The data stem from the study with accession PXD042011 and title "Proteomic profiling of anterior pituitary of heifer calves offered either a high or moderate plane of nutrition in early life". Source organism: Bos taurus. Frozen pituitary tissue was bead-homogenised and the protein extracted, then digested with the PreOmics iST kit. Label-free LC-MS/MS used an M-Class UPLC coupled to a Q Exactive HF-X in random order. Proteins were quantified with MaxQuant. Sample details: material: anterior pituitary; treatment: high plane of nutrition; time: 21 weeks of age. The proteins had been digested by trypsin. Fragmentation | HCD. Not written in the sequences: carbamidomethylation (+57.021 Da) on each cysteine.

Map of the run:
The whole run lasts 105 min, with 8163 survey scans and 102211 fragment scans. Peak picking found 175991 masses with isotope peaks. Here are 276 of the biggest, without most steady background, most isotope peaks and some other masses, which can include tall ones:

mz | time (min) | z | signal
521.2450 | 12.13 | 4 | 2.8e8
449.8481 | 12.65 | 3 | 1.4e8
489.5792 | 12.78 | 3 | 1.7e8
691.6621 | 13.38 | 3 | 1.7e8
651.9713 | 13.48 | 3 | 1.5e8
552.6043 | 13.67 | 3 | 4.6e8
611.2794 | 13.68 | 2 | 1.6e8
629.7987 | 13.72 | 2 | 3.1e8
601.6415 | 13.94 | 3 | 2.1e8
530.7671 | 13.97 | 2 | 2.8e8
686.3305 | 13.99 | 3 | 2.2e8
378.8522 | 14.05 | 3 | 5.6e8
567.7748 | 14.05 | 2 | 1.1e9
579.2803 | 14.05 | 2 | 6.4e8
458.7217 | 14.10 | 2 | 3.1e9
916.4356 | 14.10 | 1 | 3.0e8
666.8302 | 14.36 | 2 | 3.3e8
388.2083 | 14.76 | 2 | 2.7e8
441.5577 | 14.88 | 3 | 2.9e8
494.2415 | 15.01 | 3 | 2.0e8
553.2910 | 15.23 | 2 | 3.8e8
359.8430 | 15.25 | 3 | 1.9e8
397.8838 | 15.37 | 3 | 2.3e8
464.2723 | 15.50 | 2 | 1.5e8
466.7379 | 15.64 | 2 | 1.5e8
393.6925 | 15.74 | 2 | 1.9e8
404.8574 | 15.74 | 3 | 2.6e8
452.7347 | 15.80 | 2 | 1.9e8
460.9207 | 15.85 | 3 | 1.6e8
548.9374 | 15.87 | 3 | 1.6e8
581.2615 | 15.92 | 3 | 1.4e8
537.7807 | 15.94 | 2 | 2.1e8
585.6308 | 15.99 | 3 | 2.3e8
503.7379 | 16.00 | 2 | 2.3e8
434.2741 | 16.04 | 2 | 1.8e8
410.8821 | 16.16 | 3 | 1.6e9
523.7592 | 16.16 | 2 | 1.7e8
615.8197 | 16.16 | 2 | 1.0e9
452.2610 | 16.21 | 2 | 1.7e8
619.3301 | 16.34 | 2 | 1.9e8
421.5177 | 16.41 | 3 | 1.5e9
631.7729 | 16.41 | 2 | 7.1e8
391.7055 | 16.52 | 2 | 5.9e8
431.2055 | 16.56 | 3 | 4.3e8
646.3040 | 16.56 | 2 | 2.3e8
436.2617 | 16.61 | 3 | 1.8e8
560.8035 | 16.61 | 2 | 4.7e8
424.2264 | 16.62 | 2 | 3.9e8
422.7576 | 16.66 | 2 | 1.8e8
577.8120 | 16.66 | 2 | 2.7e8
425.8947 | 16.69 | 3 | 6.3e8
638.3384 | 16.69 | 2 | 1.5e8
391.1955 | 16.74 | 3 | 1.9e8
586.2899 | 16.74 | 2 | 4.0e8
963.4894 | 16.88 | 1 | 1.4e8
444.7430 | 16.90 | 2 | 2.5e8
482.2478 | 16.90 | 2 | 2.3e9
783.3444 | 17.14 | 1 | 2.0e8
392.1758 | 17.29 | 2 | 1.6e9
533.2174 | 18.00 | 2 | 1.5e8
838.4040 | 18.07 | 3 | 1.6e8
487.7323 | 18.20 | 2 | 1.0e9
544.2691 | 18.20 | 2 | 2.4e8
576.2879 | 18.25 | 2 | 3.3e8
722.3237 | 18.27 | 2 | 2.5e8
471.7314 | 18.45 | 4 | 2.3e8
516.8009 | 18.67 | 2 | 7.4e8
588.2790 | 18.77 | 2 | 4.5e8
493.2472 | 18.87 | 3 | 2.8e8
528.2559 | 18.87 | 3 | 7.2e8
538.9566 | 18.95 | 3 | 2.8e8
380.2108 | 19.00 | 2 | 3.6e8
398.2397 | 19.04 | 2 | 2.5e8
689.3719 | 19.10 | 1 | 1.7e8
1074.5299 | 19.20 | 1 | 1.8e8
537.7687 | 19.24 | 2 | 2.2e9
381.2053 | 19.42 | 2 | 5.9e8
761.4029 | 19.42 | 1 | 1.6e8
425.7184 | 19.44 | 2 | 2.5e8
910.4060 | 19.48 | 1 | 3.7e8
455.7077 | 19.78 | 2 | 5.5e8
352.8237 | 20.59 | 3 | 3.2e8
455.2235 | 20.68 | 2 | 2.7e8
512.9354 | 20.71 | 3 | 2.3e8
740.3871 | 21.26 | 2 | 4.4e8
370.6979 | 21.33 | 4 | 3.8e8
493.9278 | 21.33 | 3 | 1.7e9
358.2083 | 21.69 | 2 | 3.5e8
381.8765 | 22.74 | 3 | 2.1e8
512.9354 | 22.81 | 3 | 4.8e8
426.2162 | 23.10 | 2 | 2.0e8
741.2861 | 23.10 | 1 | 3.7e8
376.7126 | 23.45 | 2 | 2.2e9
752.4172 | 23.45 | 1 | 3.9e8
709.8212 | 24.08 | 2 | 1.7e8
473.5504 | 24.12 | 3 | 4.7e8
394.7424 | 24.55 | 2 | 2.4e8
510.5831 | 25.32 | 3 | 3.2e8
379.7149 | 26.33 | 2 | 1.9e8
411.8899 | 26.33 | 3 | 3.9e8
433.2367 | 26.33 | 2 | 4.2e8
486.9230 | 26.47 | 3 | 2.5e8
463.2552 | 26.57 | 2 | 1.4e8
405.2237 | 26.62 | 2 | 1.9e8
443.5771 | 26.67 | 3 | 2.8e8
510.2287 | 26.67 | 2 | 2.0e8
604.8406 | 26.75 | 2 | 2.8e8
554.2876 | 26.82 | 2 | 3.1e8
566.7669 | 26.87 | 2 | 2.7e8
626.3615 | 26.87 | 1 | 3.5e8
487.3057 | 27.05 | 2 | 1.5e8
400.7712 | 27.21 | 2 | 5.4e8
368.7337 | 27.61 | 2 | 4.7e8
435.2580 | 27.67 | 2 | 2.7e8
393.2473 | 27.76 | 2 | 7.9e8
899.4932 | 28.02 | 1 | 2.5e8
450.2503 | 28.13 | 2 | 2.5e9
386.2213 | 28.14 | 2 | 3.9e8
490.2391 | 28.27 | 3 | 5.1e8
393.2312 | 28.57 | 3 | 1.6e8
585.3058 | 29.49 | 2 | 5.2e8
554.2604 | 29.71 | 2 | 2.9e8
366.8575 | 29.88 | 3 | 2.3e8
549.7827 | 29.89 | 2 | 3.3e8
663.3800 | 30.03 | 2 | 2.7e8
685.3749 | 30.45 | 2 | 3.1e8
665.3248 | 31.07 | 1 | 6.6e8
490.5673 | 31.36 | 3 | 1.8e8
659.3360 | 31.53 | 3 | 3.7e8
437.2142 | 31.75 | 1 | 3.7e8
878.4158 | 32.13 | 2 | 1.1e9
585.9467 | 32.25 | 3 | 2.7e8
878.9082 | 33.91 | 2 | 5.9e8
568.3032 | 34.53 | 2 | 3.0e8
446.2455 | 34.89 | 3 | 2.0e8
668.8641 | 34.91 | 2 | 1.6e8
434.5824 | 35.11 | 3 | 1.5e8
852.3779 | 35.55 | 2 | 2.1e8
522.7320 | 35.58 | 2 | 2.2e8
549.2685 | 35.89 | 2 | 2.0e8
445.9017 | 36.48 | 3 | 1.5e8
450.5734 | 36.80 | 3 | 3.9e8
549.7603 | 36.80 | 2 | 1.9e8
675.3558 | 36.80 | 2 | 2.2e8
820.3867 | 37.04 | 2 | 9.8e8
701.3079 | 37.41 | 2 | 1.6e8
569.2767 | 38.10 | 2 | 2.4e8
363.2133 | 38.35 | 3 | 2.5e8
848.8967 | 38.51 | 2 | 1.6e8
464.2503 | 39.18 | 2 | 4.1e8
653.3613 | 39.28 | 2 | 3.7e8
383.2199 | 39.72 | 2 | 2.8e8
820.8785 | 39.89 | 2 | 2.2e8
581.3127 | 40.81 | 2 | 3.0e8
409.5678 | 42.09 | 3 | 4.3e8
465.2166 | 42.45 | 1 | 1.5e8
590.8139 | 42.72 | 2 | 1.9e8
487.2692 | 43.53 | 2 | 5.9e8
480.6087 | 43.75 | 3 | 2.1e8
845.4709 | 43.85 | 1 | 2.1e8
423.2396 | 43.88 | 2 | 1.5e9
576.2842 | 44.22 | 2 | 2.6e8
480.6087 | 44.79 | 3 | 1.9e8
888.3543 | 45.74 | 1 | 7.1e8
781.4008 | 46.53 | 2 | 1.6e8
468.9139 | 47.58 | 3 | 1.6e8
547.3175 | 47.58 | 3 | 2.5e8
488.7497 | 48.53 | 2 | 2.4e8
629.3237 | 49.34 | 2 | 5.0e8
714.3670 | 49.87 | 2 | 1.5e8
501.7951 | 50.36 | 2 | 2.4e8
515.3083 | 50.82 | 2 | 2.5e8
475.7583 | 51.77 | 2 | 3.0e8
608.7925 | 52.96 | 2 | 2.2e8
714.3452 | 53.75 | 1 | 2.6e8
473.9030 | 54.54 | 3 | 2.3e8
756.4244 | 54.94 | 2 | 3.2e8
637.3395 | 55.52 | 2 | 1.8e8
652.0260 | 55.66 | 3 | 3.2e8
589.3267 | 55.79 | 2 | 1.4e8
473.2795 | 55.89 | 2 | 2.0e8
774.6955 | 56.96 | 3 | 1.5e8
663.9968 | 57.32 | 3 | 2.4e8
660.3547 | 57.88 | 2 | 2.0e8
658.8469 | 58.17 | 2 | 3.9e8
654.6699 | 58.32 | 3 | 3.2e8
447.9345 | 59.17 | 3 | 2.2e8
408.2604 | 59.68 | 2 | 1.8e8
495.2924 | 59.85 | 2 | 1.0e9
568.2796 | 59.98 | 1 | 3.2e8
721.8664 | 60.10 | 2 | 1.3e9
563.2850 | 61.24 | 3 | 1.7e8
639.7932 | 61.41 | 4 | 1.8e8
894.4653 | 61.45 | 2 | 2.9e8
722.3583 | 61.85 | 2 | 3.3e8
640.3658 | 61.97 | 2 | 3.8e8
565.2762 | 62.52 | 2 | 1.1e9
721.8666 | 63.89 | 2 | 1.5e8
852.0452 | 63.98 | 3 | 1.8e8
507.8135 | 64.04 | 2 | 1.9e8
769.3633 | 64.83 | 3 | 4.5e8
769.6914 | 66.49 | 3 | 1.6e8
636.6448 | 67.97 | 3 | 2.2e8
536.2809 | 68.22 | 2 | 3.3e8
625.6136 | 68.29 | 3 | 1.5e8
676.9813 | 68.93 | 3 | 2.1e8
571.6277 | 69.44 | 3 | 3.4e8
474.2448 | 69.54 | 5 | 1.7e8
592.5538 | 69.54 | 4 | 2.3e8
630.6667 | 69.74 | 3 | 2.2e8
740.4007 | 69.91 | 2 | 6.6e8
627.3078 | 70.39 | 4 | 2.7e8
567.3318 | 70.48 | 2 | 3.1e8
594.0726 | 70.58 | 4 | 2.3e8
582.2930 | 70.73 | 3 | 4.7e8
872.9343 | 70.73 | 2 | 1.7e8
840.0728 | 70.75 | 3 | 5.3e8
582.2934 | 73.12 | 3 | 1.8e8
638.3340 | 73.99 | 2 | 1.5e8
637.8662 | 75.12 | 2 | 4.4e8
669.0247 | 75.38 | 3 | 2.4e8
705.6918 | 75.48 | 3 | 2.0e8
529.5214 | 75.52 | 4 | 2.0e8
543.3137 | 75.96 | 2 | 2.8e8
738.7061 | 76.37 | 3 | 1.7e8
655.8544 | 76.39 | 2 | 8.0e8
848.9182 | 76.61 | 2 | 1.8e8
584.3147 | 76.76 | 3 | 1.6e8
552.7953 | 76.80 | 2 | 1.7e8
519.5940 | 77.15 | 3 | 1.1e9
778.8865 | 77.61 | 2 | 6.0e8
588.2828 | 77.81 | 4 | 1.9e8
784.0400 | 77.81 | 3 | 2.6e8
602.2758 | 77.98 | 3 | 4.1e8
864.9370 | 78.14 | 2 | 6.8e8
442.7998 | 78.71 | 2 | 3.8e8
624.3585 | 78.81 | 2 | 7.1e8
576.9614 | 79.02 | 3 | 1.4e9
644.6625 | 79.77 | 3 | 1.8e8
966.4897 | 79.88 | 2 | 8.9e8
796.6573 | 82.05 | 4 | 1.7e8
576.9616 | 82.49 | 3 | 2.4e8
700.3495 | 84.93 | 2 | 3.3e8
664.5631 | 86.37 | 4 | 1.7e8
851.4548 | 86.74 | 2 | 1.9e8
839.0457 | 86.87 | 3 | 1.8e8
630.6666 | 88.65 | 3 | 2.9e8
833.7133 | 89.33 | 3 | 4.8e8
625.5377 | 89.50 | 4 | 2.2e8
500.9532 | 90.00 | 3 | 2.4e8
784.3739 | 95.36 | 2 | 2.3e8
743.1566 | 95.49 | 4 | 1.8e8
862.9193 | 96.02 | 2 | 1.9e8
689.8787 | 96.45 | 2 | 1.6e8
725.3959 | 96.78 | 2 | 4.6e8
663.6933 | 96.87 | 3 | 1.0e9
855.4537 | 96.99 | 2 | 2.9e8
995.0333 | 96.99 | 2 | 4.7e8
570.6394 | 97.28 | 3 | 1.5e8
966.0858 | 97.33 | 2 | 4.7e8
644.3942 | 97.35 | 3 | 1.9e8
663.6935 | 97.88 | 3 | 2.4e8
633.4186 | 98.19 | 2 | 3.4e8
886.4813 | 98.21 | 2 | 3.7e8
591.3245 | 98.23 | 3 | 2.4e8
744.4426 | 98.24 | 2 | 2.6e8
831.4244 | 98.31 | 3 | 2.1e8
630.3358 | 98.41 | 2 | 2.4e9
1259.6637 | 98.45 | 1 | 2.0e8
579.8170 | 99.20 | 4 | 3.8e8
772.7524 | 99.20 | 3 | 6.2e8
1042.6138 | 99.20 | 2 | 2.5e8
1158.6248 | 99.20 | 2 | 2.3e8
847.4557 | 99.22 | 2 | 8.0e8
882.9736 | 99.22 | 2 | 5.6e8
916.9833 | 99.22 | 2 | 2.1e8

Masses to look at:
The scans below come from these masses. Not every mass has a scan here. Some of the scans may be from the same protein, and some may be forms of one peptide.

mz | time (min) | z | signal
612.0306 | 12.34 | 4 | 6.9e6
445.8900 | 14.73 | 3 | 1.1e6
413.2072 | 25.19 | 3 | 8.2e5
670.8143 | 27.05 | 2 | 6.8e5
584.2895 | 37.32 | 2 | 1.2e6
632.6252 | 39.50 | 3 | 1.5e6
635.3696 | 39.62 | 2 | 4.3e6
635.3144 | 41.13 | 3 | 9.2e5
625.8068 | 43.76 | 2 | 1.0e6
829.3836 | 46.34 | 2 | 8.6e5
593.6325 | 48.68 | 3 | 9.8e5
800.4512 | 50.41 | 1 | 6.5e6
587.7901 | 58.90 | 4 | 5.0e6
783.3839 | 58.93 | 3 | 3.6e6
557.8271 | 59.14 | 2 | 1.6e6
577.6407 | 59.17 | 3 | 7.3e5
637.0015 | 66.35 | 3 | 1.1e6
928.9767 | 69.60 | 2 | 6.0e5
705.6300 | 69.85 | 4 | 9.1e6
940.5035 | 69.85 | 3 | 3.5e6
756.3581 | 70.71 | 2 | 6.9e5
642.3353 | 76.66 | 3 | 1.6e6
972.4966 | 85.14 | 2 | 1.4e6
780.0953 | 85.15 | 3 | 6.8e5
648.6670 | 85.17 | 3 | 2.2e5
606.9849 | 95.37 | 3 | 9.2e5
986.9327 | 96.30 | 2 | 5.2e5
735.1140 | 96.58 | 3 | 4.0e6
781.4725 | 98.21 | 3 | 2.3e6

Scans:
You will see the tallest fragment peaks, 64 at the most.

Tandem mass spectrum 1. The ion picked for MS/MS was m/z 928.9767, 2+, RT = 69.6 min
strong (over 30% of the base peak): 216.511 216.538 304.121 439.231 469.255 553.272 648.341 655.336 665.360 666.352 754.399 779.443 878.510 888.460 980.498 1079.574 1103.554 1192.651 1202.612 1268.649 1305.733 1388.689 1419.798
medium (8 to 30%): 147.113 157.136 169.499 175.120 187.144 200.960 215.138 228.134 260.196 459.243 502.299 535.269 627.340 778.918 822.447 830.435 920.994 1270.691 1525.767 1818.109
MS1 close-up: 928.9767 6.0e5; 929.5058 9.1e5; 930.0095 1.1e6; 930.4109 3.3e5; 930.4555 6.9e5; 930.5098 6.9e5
Top hit: AFIHWVSQPLTCEIR (confidence 90%)
Assignments: 175.120 y1, 888.460 y7, 1103.554 y9, 1202.612 y10, 1388.689 y11, 1525.767 y12, 469.255 b4, 655.336 b5, 754.399 b6, 627.340 a5
Probable second peptide in the scan: TLSHNLLVSEVYNQLK (2+, m/z 929.51): 147.113 y1, 215.138 b2, 260.196 y2, 439.231 b4, 502.299 y4, 553.272 b5, 665.360 y5, 666.352 b6, 779.443 b7, 878.510 b8, 980.498 y8, 1079.574 y9, 1192.651 y10, 1305.733 y11

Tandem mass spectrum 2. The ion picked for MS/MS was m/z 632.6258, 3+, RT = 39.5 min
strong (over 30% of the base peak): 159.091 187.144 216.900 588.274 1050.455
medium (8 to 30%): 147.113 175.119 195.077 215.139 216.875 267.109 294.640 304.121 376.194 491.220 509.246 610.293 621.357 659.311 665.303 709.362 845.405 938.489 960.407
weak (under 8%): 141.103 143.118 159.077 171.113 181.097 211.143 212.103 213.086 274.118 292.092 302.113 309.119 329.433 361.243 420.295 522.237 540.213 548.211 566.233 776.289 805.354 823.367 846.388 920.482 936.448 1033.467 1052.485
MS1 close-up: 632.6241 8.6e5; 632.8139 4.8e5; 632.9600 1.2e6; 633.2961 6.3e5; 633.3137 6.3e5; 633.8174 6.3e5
Top hit: EHNGQVTGIDWAPDSNR (confidence 99%)
Assignments: 175.119 y1, 376.194 y3, 491.220 y4, 588.274 y5, 294.640 y5^2, 659.311 y6, 960.407 y8, 267.109 b2, 566.233 b5, 665.303 b6, 823.367 b8, 936.448 b9, 805.354 b8-H2O, 1033.467 b10-H2O, 143.118 int GI-CO, 159.077 int TG, 171.113 int GI, 213.086 int PD, 274.118 int DW-CO, 302.113 int DW, 159.091 immonium W

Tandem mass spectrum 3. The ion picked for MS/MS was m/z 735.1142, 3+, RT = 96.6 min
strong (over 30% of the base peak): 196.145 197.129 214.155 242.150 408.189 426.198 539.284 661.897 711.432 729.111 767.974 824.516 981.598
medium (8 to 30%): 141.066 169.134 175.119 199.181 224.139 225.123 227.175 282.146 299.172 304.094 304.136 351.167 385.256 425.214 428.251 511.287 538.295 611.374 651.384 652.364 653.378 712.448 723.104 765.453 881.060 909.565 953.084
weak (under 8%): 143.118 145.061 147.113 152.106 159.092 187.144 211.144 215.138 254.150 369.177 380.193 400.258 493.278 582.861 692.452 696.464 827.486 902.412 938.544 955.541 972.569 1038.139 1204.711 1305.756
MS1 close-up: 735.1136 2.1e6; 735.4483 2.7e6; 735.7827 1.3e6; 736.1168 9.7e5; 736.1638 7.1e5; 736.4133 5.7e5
Top hit: QLGSGLLLVTGPLSLNRVPLR (confidence 99%)
Assignments: 175.119 y1, 385.256 y3, 582.861 y10^2, 611.374 y11^2, 661.897 y12^2, 711.432 y13^2, 767.974 y14^2, 824.516 y15^2, 881.060 y16^2, 909.565 y17^2, 953.084 y18^2, 981.598 y19^2, 1038.139 y20^2, 242.150 b2, 299.172 b3, 1204.711 y11-NH3, 1305.756 y12-NH3, 224.139 b2-H2O, 225.123 b2-NH3, 282.146 b3-NH3, 369.177 b4-NH3, 425.214 b5-H2O, 426.198 b5-NH3, 538.295 b6-H2O, 539.284 b6-NH3, 651.384 b7-H2O, 652.364 b7-NH3, 765.453 b8-NH3, 214.155 a2, 729.111 prec-H2O^3, 145.061 int GS, 169.134 int VP-CO, 197.129 int VP, 199.181 int LL-CO, 211.144 int PL, 227.175 int LL, 428.251 int LSLN

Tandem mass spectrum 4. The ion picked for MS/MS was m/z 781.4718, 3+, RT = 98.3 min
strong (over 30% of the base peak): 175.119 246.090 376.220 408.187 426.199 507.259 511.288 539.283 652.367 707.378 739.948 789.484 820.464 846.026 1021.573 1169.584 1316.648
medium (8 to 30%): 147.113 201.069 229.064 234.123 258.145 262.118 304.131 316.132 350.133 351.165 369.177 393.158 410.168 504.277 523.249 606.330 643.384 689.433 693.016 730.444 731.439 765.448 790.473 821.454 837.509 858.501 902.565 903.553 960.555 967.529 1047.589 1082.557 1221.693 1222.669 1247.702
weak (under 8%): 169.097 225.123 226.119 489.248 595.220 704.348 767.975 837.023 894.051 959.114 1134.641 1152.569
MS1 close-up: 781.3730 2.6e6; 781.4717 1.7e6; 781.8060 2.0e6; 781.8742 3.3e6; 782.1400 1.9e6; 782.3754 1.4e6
Top hit: [Gln->pyro-Glu]-QLGSGLLLVTGPLSLNRVPLRR (confidence 90%)
Assignments: 175.119 y1, 739.948 y13^2, 789.484 y14^2, 846.026 y15^2, 902.565 y16^2, 959.114 y17^2, 225.123 b2, 369.177 b4, 426.199 b5, 539.283 b6, 652.367 b7, 765.448 b8, 731.439 y13-NH3^2, 837.023 y15-H2O^2, 837.509 y15-NH3^2, 894.051 y16-NH3^2, 351.165 b4-H2O, 408.187 b5-H2O, 511.288 a6, 258.145 int LGS
Probable second peptide in the scan: MNFSDFLTVMTQK (2+, m/z 781.37): 147.113 y1, 246.090 b2, 376.220 y3, 393.158 b3, 507.259 y4, 595.220 b5, 606.330 y5, 707.378 y6, 820.464 y7, 967.529 y8, 1082.557 y9, 1169.584 y10, 1316.648 y11

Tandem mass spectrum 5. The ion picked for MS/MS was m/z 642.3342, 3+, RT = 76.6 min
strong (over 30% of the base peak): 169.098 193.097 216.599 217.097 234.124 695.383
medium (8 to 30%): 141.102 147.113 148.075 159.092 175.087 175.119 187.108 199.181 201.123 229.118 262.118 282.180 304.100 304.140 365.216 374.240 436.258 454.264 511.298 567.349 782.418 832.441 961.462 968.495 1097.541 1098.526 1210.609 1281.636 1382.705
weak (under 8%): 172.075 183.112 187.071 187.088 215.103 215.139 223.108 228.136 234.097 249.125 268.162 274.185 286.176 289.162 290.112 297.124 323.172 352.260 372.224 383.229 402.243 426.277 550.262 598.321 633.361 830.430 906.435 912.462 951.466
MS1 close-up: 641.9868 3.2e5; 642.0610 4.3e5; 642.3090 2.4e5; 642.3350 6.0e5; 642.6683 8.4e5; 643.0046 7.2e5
Top hit: NFPAITALEWSPSHNLK (confidence 99%)
Assignments: 147.113 y1, 374.240 y3, 511.298 y4, 695.383 y6, 782.418 y7, 968.495 y8, 1097.541 y9, 1382.705 y12, 832.441 y15^2, 262.118 b2, 951.466 y8-NH3, 234.124 a2, 282.180 int PAI, 286.176 int AIT, 383.229 int PAIT, 454.264 int PAITA, 567.349 int PAITAL, 159.092 immonium W

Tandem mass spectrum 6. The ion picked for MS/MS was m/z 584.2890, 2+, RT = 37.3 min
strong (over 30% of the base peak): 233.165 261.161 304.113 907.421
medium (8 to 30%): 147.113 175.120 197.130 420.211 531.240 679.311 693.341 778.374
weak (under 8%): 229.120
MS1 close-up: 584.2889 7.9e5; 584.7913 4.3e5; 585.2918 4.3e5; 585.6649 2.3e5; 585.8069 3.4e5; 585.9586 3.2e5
Top hit: FIEVMQGSEK (confidence 99%)
Assignments: 147.113 y1, 420.211 y4, 679.311 y6, 778.374 y7, 907.421 y8, 261.161 b2, 531.240 y5-NH3, 233.165 a2, 229.120 int EV

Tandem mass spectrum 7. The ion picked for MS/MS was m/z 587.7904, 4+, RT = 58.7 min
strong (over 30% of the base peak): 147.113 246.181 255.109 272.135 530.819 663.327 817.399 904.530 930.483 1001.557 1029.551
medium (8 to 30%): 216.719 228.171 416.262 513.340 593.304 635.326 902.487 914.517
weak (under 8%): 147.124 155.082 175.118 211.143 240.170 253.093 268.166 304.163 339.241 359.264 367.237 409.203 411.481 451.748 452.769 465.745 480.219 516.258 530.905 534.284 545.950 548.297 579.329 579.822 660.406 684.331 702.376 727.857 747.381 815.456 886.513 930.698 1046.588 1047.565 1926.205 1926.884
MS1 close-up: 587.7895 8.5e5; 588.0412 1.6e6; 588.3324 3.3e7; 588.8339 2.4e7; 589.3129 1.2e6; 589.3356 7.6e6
Top hit: DHINLPGFSGENPLRGPNEER (confidence 90%)
Assignments: 175.118 y1, 304.163 y2, 534.284 y9^2, 684.331 y12^2, 727.857 y13^2, 253.093 b2, 480.219 b4, 593.304 b5, 747.381 b7
Probable second peptide in the scan: DRPFFPGLVK (2+, m/z 588.33): 147.113 y1, 246.181 y2, 272.135 b2, 359.264 y3, 513.340 y5, 516.258 b4, 660.406 y6, 663.327 b5, 817.399 b7, 904.530 y8, 930.483 b8, 1029.551 b9

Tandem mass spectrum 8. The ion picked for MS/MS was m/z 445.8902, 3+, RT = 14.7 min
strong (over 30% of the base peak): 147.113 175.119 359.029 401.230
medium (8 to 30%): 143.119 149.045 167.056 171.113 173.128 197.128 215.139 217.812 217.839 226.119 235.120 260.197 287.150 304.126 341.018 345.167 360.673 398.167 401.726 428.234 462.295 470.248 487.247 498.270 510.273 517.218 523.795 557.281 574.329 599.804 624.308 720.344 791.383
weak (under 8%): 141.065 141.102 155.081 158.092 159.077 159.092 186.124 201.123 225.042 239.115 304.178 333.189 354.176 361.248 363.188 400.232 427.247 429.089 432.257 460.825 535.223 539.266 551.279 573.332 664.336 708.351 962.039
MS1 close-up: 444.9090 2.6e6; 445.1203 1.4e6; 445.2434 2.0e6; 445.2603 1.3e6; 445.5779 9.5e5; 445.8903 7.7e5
Top hit: HPQGDFRPPER (confidence 99%)
Assignments: 175.119 y1, 498.270 y4, 401.230 y6^2, 487.247 y8^2, 551.279 y9^2, 599.804 y10^2, 235.120 b2, 535.223 b5, 158.092 y1-NH3, 345.167 b3-H2O, 517.218 b5-H2O, 398.167 int PQGD

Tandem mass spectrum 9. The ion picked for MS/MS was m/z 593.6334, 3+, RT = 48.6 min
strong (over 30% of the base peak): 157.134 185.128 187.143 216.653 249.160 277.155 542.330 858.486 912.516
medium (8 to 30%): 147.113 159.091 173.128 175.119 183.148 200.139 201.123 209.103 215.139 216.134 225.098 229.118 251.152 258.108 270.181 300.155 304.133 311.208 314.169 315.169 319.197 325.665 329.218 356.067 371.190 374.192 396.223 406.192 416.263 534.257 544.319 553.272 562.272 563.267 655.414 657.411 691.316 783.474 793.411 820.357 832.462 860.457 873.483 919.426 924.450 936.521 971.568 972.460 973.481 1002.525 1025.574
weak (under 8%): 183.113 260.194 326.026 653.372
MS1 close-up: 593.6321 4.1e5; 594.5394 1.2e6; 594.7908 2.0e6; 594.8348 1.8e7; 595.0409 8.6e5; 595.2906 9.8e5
Top hit: RPPDSPPIVEEWNSR (confidence 99%)
Assignments: 175.119 y1, 562.272 y4, 691.316 y5, 820.357 y6, 919.426 y7, 553.272 b5, 325.665 b6^2, 374.192 b7^2, 860.457 b8, 832.462 a8, 159.091 immonium W

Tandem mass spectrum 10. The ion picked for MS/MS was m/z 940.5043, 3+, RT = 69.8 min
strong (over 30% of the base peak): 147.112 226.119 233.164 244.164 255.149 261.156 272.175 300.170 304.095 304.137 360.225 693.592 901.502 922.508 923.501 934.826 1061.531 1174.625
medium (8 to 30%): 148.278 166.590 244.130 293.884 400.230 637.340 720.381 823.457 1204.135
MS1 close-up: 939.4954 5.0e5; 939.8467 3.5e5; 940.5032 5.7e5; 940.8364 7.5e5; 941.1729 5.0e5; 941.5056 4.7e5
Top hit: WLLSHTEQRPQVAVICGSGLGGLVNK (confidence 90%)
Assignments: 147.112 y1, 261.156 y2, 360.225 y3, 901.502 y10, 1061.531 y11, 1174.625 y12, 1204.135 y23^2, 300.170 b2, 637.340 b5, 823.457 b14^2, 244.130 y2-NH3, 720.381 b6-H2O, 272.175 a2, 934.826 prec-NH3^3, 226.119 int PQ

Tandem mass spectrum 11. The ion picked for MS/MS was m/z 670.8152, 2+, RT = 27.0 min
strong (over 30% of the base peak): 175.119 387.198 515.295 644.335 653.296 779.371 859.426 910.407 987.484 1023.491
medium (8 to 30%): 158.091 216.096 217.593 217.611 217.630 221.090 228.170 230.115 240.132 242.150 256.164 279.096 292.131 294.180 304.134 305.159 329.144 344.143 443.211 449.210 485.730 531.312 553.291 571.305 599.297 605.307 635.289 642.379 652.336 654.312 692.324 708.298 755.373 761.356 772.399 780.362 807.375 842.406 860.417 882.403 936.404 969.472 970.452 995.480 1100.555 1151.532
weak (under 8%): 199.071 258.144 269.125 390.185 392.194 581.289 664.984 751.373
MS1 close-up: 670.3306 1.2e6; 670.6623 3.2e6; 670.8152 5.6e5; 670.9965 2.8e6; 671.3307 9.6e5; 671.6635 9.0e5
Top hit: YGAIEVSEDTEK (confidence 70%); or something else (confidence 30%)
Assignments: 708.298 y6, 807.375 y7, 936.404 y8, 221.090 b2, 292.131 b3, 258.144 y2-H2O, 387.198 b4-H2O
Probable second peptide in the scan: ERYGVSSMIQSQEKPDR (3+, m/z 670.66): 175.119 y1, 449.210 b3, 644.335 y5, 910.407 b8, 1023.491 b9, 1100.555 y9

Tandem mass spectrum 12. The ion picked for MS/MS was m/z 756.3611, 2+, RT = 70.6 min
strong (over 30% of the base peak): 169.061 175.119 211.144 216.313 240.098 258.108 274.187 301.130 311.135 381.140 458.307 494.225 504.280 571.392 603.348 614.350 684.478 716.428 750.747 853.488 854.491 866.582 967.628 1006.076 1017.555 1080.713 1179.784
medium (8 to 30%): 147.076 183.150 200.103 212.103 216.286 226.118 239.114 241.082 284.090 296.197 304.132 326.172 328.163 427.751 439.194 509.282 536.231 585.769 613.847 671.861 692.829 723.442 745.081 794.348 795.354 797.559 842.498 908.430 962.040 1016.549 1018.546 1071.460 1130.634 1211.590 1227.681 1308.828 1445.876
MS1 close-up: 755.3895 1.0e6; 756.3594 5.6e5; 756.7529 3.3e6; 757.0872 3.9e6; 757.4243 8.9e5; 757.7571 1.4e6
Top hit: YHFSMGLLMGEAR (confidence 60%); or something else (confidence 40%)
Assignments: 175.119 y1, 1211.590 y11, 301.130 b2

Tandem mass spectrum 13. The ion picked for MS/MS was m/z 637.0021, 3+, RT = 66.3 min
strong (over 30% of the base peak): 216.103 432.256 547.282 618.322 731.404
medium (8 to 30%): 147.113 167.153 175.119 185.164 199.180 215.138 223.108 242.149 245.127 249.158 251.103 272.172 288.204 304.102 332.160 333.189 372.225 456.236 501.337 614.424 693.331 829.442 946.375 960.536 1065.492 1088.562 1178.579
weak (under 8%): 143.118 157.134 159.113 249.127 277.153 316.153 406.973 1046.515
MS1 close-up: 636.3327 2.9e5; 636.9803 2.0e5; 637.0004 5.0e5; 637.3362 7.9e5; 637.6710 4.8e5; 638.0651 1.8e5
Top hit: YSVLTEKDEILADVASR (confidence 99%)
Assignments: 175.119 y1, 333.189 y3, 432.256 y4, 547.282 y5, 618.322 y6, 731.404 y7, 1088.562 y10, 251.103 b2, 1065.492 b9, 1178.579 b10, 245.127 y2-NH3, 332.160 b3-H2O, 223.108 a2, 215.138 int LT

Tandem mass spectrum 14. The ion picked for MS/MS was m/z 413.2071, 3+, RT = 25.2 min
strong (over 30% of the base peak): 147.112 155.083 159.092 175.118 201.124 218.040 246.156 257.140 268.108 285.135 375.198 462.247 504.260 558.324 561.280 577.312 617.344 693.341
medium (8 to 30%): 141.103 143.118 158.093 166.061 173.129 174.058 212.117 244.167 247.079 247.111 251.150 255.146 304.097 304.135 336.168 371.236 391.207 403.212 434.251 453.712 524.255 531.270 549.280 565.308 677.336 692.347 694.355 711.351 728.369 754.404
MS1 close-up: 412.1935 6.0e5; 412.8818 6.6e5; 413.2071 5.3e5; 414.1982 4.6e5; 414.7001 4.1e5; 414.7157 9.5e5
Top hit: RFSASQWEAR (confidence 99%)
Assignments: 175.118 y1, 246.156 y2, 375.198 y3, 561.280 y4, 391.207 b3, 462.247 b4, 549.280 b5, 677.336 b6, 158.093 y1-NH3, 336.168 y5-H2O^2, 531.270 b5-H2O, 434.251 a4, 159.092 immonium W

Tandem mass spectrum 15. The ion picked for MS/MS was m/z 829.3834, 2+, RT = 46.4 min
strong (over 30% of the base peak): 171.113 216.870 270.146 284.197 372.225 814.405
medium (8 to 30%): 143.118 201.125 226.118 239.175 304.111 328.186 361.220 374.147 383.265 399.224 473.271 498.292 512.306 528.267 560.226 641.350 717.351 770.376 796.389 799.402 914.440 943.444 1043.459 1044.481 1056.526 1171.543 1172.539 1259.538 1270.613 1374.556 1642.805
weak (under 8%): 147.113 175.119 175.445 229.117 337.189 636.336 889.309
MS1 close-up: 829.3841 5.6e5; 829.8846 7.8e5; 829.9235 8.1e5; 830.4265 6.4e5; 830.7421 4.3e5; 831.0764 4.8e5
Top hit: LGLDSEEDYYTPQK (confidence 99%)
Assignments: 147.113 y1, 372.225 y3, 473.271 y4, 636.336 y5, 799.402 y6, 914.440 y7, 1043.459 y8, 1259.538 y10, 1374.556 y11, 171.113 b2, 284.197 b3, 399.224 b4, 143.118 a2

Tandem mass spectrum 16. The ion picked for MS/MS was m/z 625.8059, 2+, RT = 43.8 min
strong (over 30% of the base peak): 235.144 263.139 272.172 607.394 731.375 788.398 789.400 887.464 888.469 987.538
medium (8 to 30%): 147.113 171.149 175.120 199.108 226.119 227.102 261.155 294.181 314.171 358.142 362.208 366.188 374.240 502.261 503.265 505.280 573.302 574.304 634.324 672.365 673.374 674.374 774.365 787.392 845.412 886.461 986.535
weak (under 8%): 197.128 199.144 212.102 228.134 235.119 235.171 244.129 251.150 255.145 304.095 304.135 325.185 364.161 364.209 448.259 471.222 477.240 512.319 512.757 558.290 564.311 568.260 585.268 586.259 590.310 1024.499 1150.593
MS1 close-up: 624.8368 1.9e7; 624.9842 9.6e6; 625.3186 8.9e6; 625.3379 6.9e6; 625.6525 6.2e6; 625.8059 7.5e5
Top hit: PEHLTDTYFK (confidence 75%); or something else (confidence 25%)
Assignments: 147.113 y1, 294.181 y2, 558.290 y4, 774.365 y6, 1024.499 y8, 512.757 y8^2, 227.102 b2, 364.161 b3, 477.240 b4, 199.108 a2

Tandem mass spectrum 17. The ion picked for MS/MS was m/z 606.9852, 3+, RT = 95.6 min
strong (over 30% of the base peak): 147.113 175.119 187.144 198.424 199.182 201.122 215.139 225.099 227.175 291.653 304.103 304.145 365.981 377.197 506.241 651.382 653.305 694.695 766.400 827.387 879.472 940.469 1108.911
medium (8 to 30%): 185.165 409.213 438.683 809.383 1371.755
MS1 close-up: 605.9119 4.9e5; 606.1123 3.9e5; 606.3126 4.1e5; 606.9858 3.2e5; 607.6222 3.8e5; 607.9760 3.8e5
Top hit: DRPIEESLLLFEAMR (confidence 99%)
Assignments: 175.119 y1, 377.197 y3, 506.241 y4, 653.305 y5, 766.400 y6, 879.472 y7, 827.387 b7, 940.469 b8, 809.383 b7-H2O

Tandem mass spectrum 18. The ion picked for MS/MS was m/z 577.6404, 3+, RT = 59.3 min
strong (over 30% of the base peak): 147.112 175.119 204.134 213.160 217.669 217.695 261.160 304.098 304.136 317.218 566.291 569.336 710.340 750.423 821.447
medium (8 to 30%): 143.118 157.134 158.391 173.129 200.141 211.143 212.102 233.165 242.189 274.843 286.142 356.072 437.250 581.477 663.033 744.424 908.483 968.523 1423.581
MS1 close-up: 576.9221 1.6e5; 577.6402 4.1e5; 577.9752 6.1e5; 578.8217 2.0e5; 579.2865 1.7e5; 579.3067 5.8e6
Top hit: IHTETQLSAALEYVR (confidence 99%)
Assignments: 175.119 y1, 437.250 y3, 566.291 y4, 750.423 y6, 821.447 y7, 908.483 y8, 710.340 b6

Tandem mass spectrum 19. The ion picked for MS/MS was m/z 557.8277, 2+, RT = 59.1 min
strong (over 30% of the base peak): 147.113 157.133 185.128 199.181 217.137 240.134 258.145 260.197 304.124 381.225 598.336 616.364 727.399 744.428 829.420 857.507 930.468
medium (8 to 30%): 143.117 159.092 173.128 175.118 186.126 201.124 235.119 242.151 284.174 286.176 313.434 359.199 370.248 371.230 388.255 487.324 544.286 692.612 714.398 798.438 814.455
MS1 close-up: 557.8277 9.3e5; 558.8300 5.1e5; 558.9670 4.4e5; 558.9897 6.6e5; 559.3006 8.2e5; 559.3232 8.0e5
Top hit: GSILQEVQLK (confidence 99%)
Assignments: 147.113 y1, 260.197 y2, 388.255 y3, 487.324 y4, 616.364 y5, 744.428 y6, 857.507 y7, 258.145 b3, 371.230 b4, 727.399 b7, 240.134 b3-H2O

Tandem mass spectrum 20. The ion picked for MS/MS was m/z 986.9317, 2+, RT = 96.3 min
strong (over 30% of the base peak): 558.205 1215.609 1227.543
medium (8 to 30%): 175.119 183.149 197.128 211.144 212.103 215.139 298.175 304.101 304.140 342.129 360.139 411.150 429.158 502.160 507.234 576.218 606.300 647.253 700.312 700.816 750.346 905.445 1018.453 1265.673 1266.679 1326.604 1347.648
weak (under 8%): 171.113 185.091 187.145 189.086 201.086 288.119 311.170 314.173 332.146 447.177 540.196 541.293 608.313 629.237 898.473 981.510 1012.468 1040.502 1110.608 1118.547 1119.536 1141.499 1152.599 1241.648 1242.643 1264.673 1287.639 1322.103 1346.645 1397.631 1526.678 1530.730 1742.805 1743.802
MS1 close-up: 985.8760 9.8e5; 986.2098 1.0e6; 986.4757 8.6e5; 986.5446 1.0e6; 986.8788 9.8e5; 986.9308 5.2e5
Top hit: [Acetyl]-TDTSEAVPNFEEMFASR (confidence 90%)
Assignments: 175.119 y1, 1227.543 y10, 1326.604 y11, 1397.631 y12, 1526.678 y13, 360.139 b3, 447.177 b4, 576.218 b5, 647.253 b6, 342.129 b3-H2O, 429.158 b4-H2O, 558.205 b5-H2O, 629.237 b6-H2O, 332.146 a3, 288.119 int SEA, 311.170 int VPN

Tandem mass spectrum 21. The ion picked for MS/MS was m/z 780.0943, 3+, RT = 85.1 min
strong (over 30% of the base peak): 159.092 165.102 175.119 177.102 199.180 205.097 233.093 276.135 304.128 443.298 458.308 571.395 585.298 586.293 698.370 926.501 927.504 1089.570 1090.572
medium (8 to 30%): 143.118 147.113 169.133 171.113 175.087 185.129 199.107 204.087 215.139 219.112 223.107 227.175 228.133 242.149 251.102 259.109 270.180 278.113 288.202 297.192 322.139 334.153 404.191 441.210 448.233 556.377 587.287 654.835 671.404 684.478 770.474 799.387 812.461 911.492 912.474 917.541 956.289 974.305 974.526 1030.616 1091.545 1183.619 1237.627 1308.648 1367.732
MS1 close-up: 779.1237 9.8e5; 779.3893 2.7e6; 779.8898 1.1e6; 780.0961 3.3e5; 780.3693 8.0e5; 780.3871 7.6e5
Top hit: FQQLVQQVALGTLLHCQNLK (confidence 90%)
Assignments: 147.113 y1, 799.387 y6, 912.474 y7, 1183.619 y10, 1367.732 y12, 911.492 y16^2, 276.135 b2, 404.191 b3, 448.233 y7-NH3^2, 259.109 b2-NH3, 974.526 b17-NH3^2

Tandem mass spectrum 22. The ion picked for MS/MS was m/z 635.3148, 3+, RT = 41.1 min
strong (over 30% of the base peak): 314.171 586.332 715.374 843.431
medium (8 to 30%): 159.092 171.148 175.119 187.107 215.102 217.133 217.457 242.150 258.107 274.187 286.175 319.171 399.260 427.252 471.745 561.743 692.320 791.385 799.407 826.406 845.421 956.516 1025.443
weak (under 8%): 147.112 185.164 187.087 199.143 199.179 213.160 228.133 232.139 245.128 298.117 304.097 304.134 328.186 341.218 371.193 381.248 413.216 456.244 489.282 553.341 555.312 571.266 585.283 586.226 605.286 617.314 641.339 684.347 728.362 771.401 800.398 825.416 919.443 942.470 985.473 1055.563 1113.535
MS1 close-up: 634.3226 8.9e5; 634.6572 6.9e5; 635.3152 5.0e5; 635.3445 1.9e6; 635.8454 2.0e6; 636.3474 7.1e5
Top hit: RGALQDSAWQVSSEDVR (confidence 99%)
Assignments: 175.119 y1, 274.187 y2, 605.286 y5, 692.320 y6, 791.385 y7, 919.443 y8, 641.339 b6, 728.362 b7, 799.407 b8, 985.473 b9, 1113.535 b10, 159.092 immonium W
Probable second peptide in the scan: VDVIQEPGLSGR (2+, m/z 635.34): 215.102 b2, 232.139 y2, 314.171 b3, 319.171 y3, 427.252 b4, 555.312 b5, 586.332 y6, 715.374 y7, 843.431 y8, 956.516 y9

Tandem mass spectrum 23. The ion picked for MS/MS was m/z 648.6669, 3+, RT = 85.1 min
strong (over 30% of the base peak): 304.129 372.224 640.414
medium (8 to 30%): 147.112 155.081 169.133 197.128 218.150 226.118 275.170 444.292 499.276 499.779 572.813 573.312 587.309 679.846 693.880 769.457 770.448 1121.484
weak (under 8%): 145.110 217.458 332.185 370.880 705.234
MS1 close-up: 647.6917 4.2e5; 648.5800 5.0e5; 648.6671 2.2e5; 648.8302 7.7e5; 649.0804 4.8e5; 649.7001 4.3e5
Top hit: GPPGPQGPPGEIGFPGQPGAK with an M+2 precursor (confidence 90%)
Assignments: 147.112 y1, 218.150 y2, 275.170 y3, 372.224 y4, 155.081 b2, 226.118 int PGA

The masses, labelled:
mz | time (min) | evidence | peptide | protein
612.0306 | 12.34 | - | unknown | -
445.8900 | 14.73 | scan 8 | HPQGDFRPPER | RBM12B
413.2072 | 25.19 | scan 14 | RFSASQWEAR | LAS1L
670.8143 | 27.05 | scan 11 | YGAIEVSEDTEK (uncertain) | WDR11, if the peptide is right
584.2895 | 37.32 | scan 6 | FIEVMQGSEK | RBM12B
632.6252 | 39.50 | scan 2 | EHNGQVTGIDWAPDSNR | ARPC1B
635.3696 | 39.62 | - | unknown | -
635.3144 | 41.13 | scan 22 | RGALQDSAWQVSSEDVR | LAS1L
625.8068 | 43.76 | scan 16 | PEHLTDTYFK (uncertain) | RPL6, if the peptide is right
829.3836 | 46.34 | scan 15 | LGLDSEEDYYTPQK | NEK9
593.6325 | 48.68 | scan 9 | RPPDSPPIVEEWNSR | RAMAC
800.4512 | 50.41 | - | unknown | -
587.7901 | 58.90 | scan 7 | DHINLPGFSGENPLRGPNEER | PNP
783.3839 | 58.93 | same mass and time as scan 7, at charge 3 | DHINLPGFSGENPLRGPNEER | PNP
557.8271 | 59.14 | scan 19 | GSILQEVQLK | WDR11
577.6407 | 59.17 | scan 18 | IHTETQLSAALEYVR | QARS1
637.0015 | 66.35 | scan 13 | YSVLTEKDEILADVASR | ATG4B
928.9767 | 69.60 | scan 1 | AFIHWVSQPLTCEIR | QARS1
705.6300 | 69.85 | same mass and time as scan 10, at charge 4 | WLLSHTEQRPQVAVICGSGLGGLVNK | PNP
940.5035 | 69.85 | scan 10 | WLLSHTEQRPQVAVICGSGLGGLVNK | PNP
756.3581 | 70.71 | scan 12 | YHFSMGLLMGEAR (uncertain) | QARS1, if the peptide is right
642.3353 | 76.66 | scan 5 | NFPAITALEWSPSHNLK | WDR11
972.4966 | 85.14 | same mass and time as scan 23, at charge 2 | GPPGPQGPPGEIGFPGQPGAK with an M+2 precursor | COL4A1
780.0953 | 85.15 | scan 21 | FQQLVQQVALGTLLHCQNLK | TSFM
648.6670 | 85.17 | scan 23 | GPPGPQGPPGEIGFPGQPGAK with an M+2 precursor | COL4A1
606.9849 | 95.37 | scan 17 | DRPIEESLLLFEAMR | QARS1
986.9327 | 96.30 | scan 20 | [Acetyl]-TDTSEAVPNFEEMFASR | RAMAC
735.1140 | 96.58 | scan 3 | QLGSGLLLVTGPLSLNRVPLR | RPL6
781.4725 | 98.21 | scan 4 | [Gln->pyro-Glu]-QLGSGLLLVTGPLSLNRVPLRR | RPL6

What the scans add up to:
- Scans 1, 17 and 18: 3 peptides of Glutamine--tRNA ligase (QARS1, Q3MHH4). These scans cover residues 81-95, 377-391 and 676-690 of its 775 residues. Scan 12 may belong here too.
- Scans 3 and 4: 2 peptides of Large ribosomal subunit protein eL6 (RPL6, Q58DQ3). These scans cover residues 166-187 of its 287 residues. Scan 16 may belong here too.
- Scans 5 and 19: 2 peptides of WD repeat-containing protein 11 (WDR11, A6QLS8). These scans cover residues 443-452 and 608-624 of its 1222 residues. Scan 11 may belong here too.
- Scans 6 and 8: 2 peptides of RNA binding motif protein 12B (RBM12B, A0ABI0NWG1). These scans cover residues 222-231 and 542-552 of its 984 residues.
- Scans 7 and 10: 2 peptides of Purine nucleoside phosphorylase (PNP, P55859). These scans cover residues 16-41 and 134-154 of its 289 residues.
- Scans 9 and 20: 2 peptides of RNA guanine-7 methyltransferase activating subunit (RAMAC, Q3T050). These scans cover residues 2-18 and 32-46 of its 118 residues.
- Scans 14 and 22: 2 peptides of LAS1 like ribosome biogenesis factor (LAS1L, A0AAA9SQQ3). These scans cover residues 491-500 and 691-707 of its 790 residues.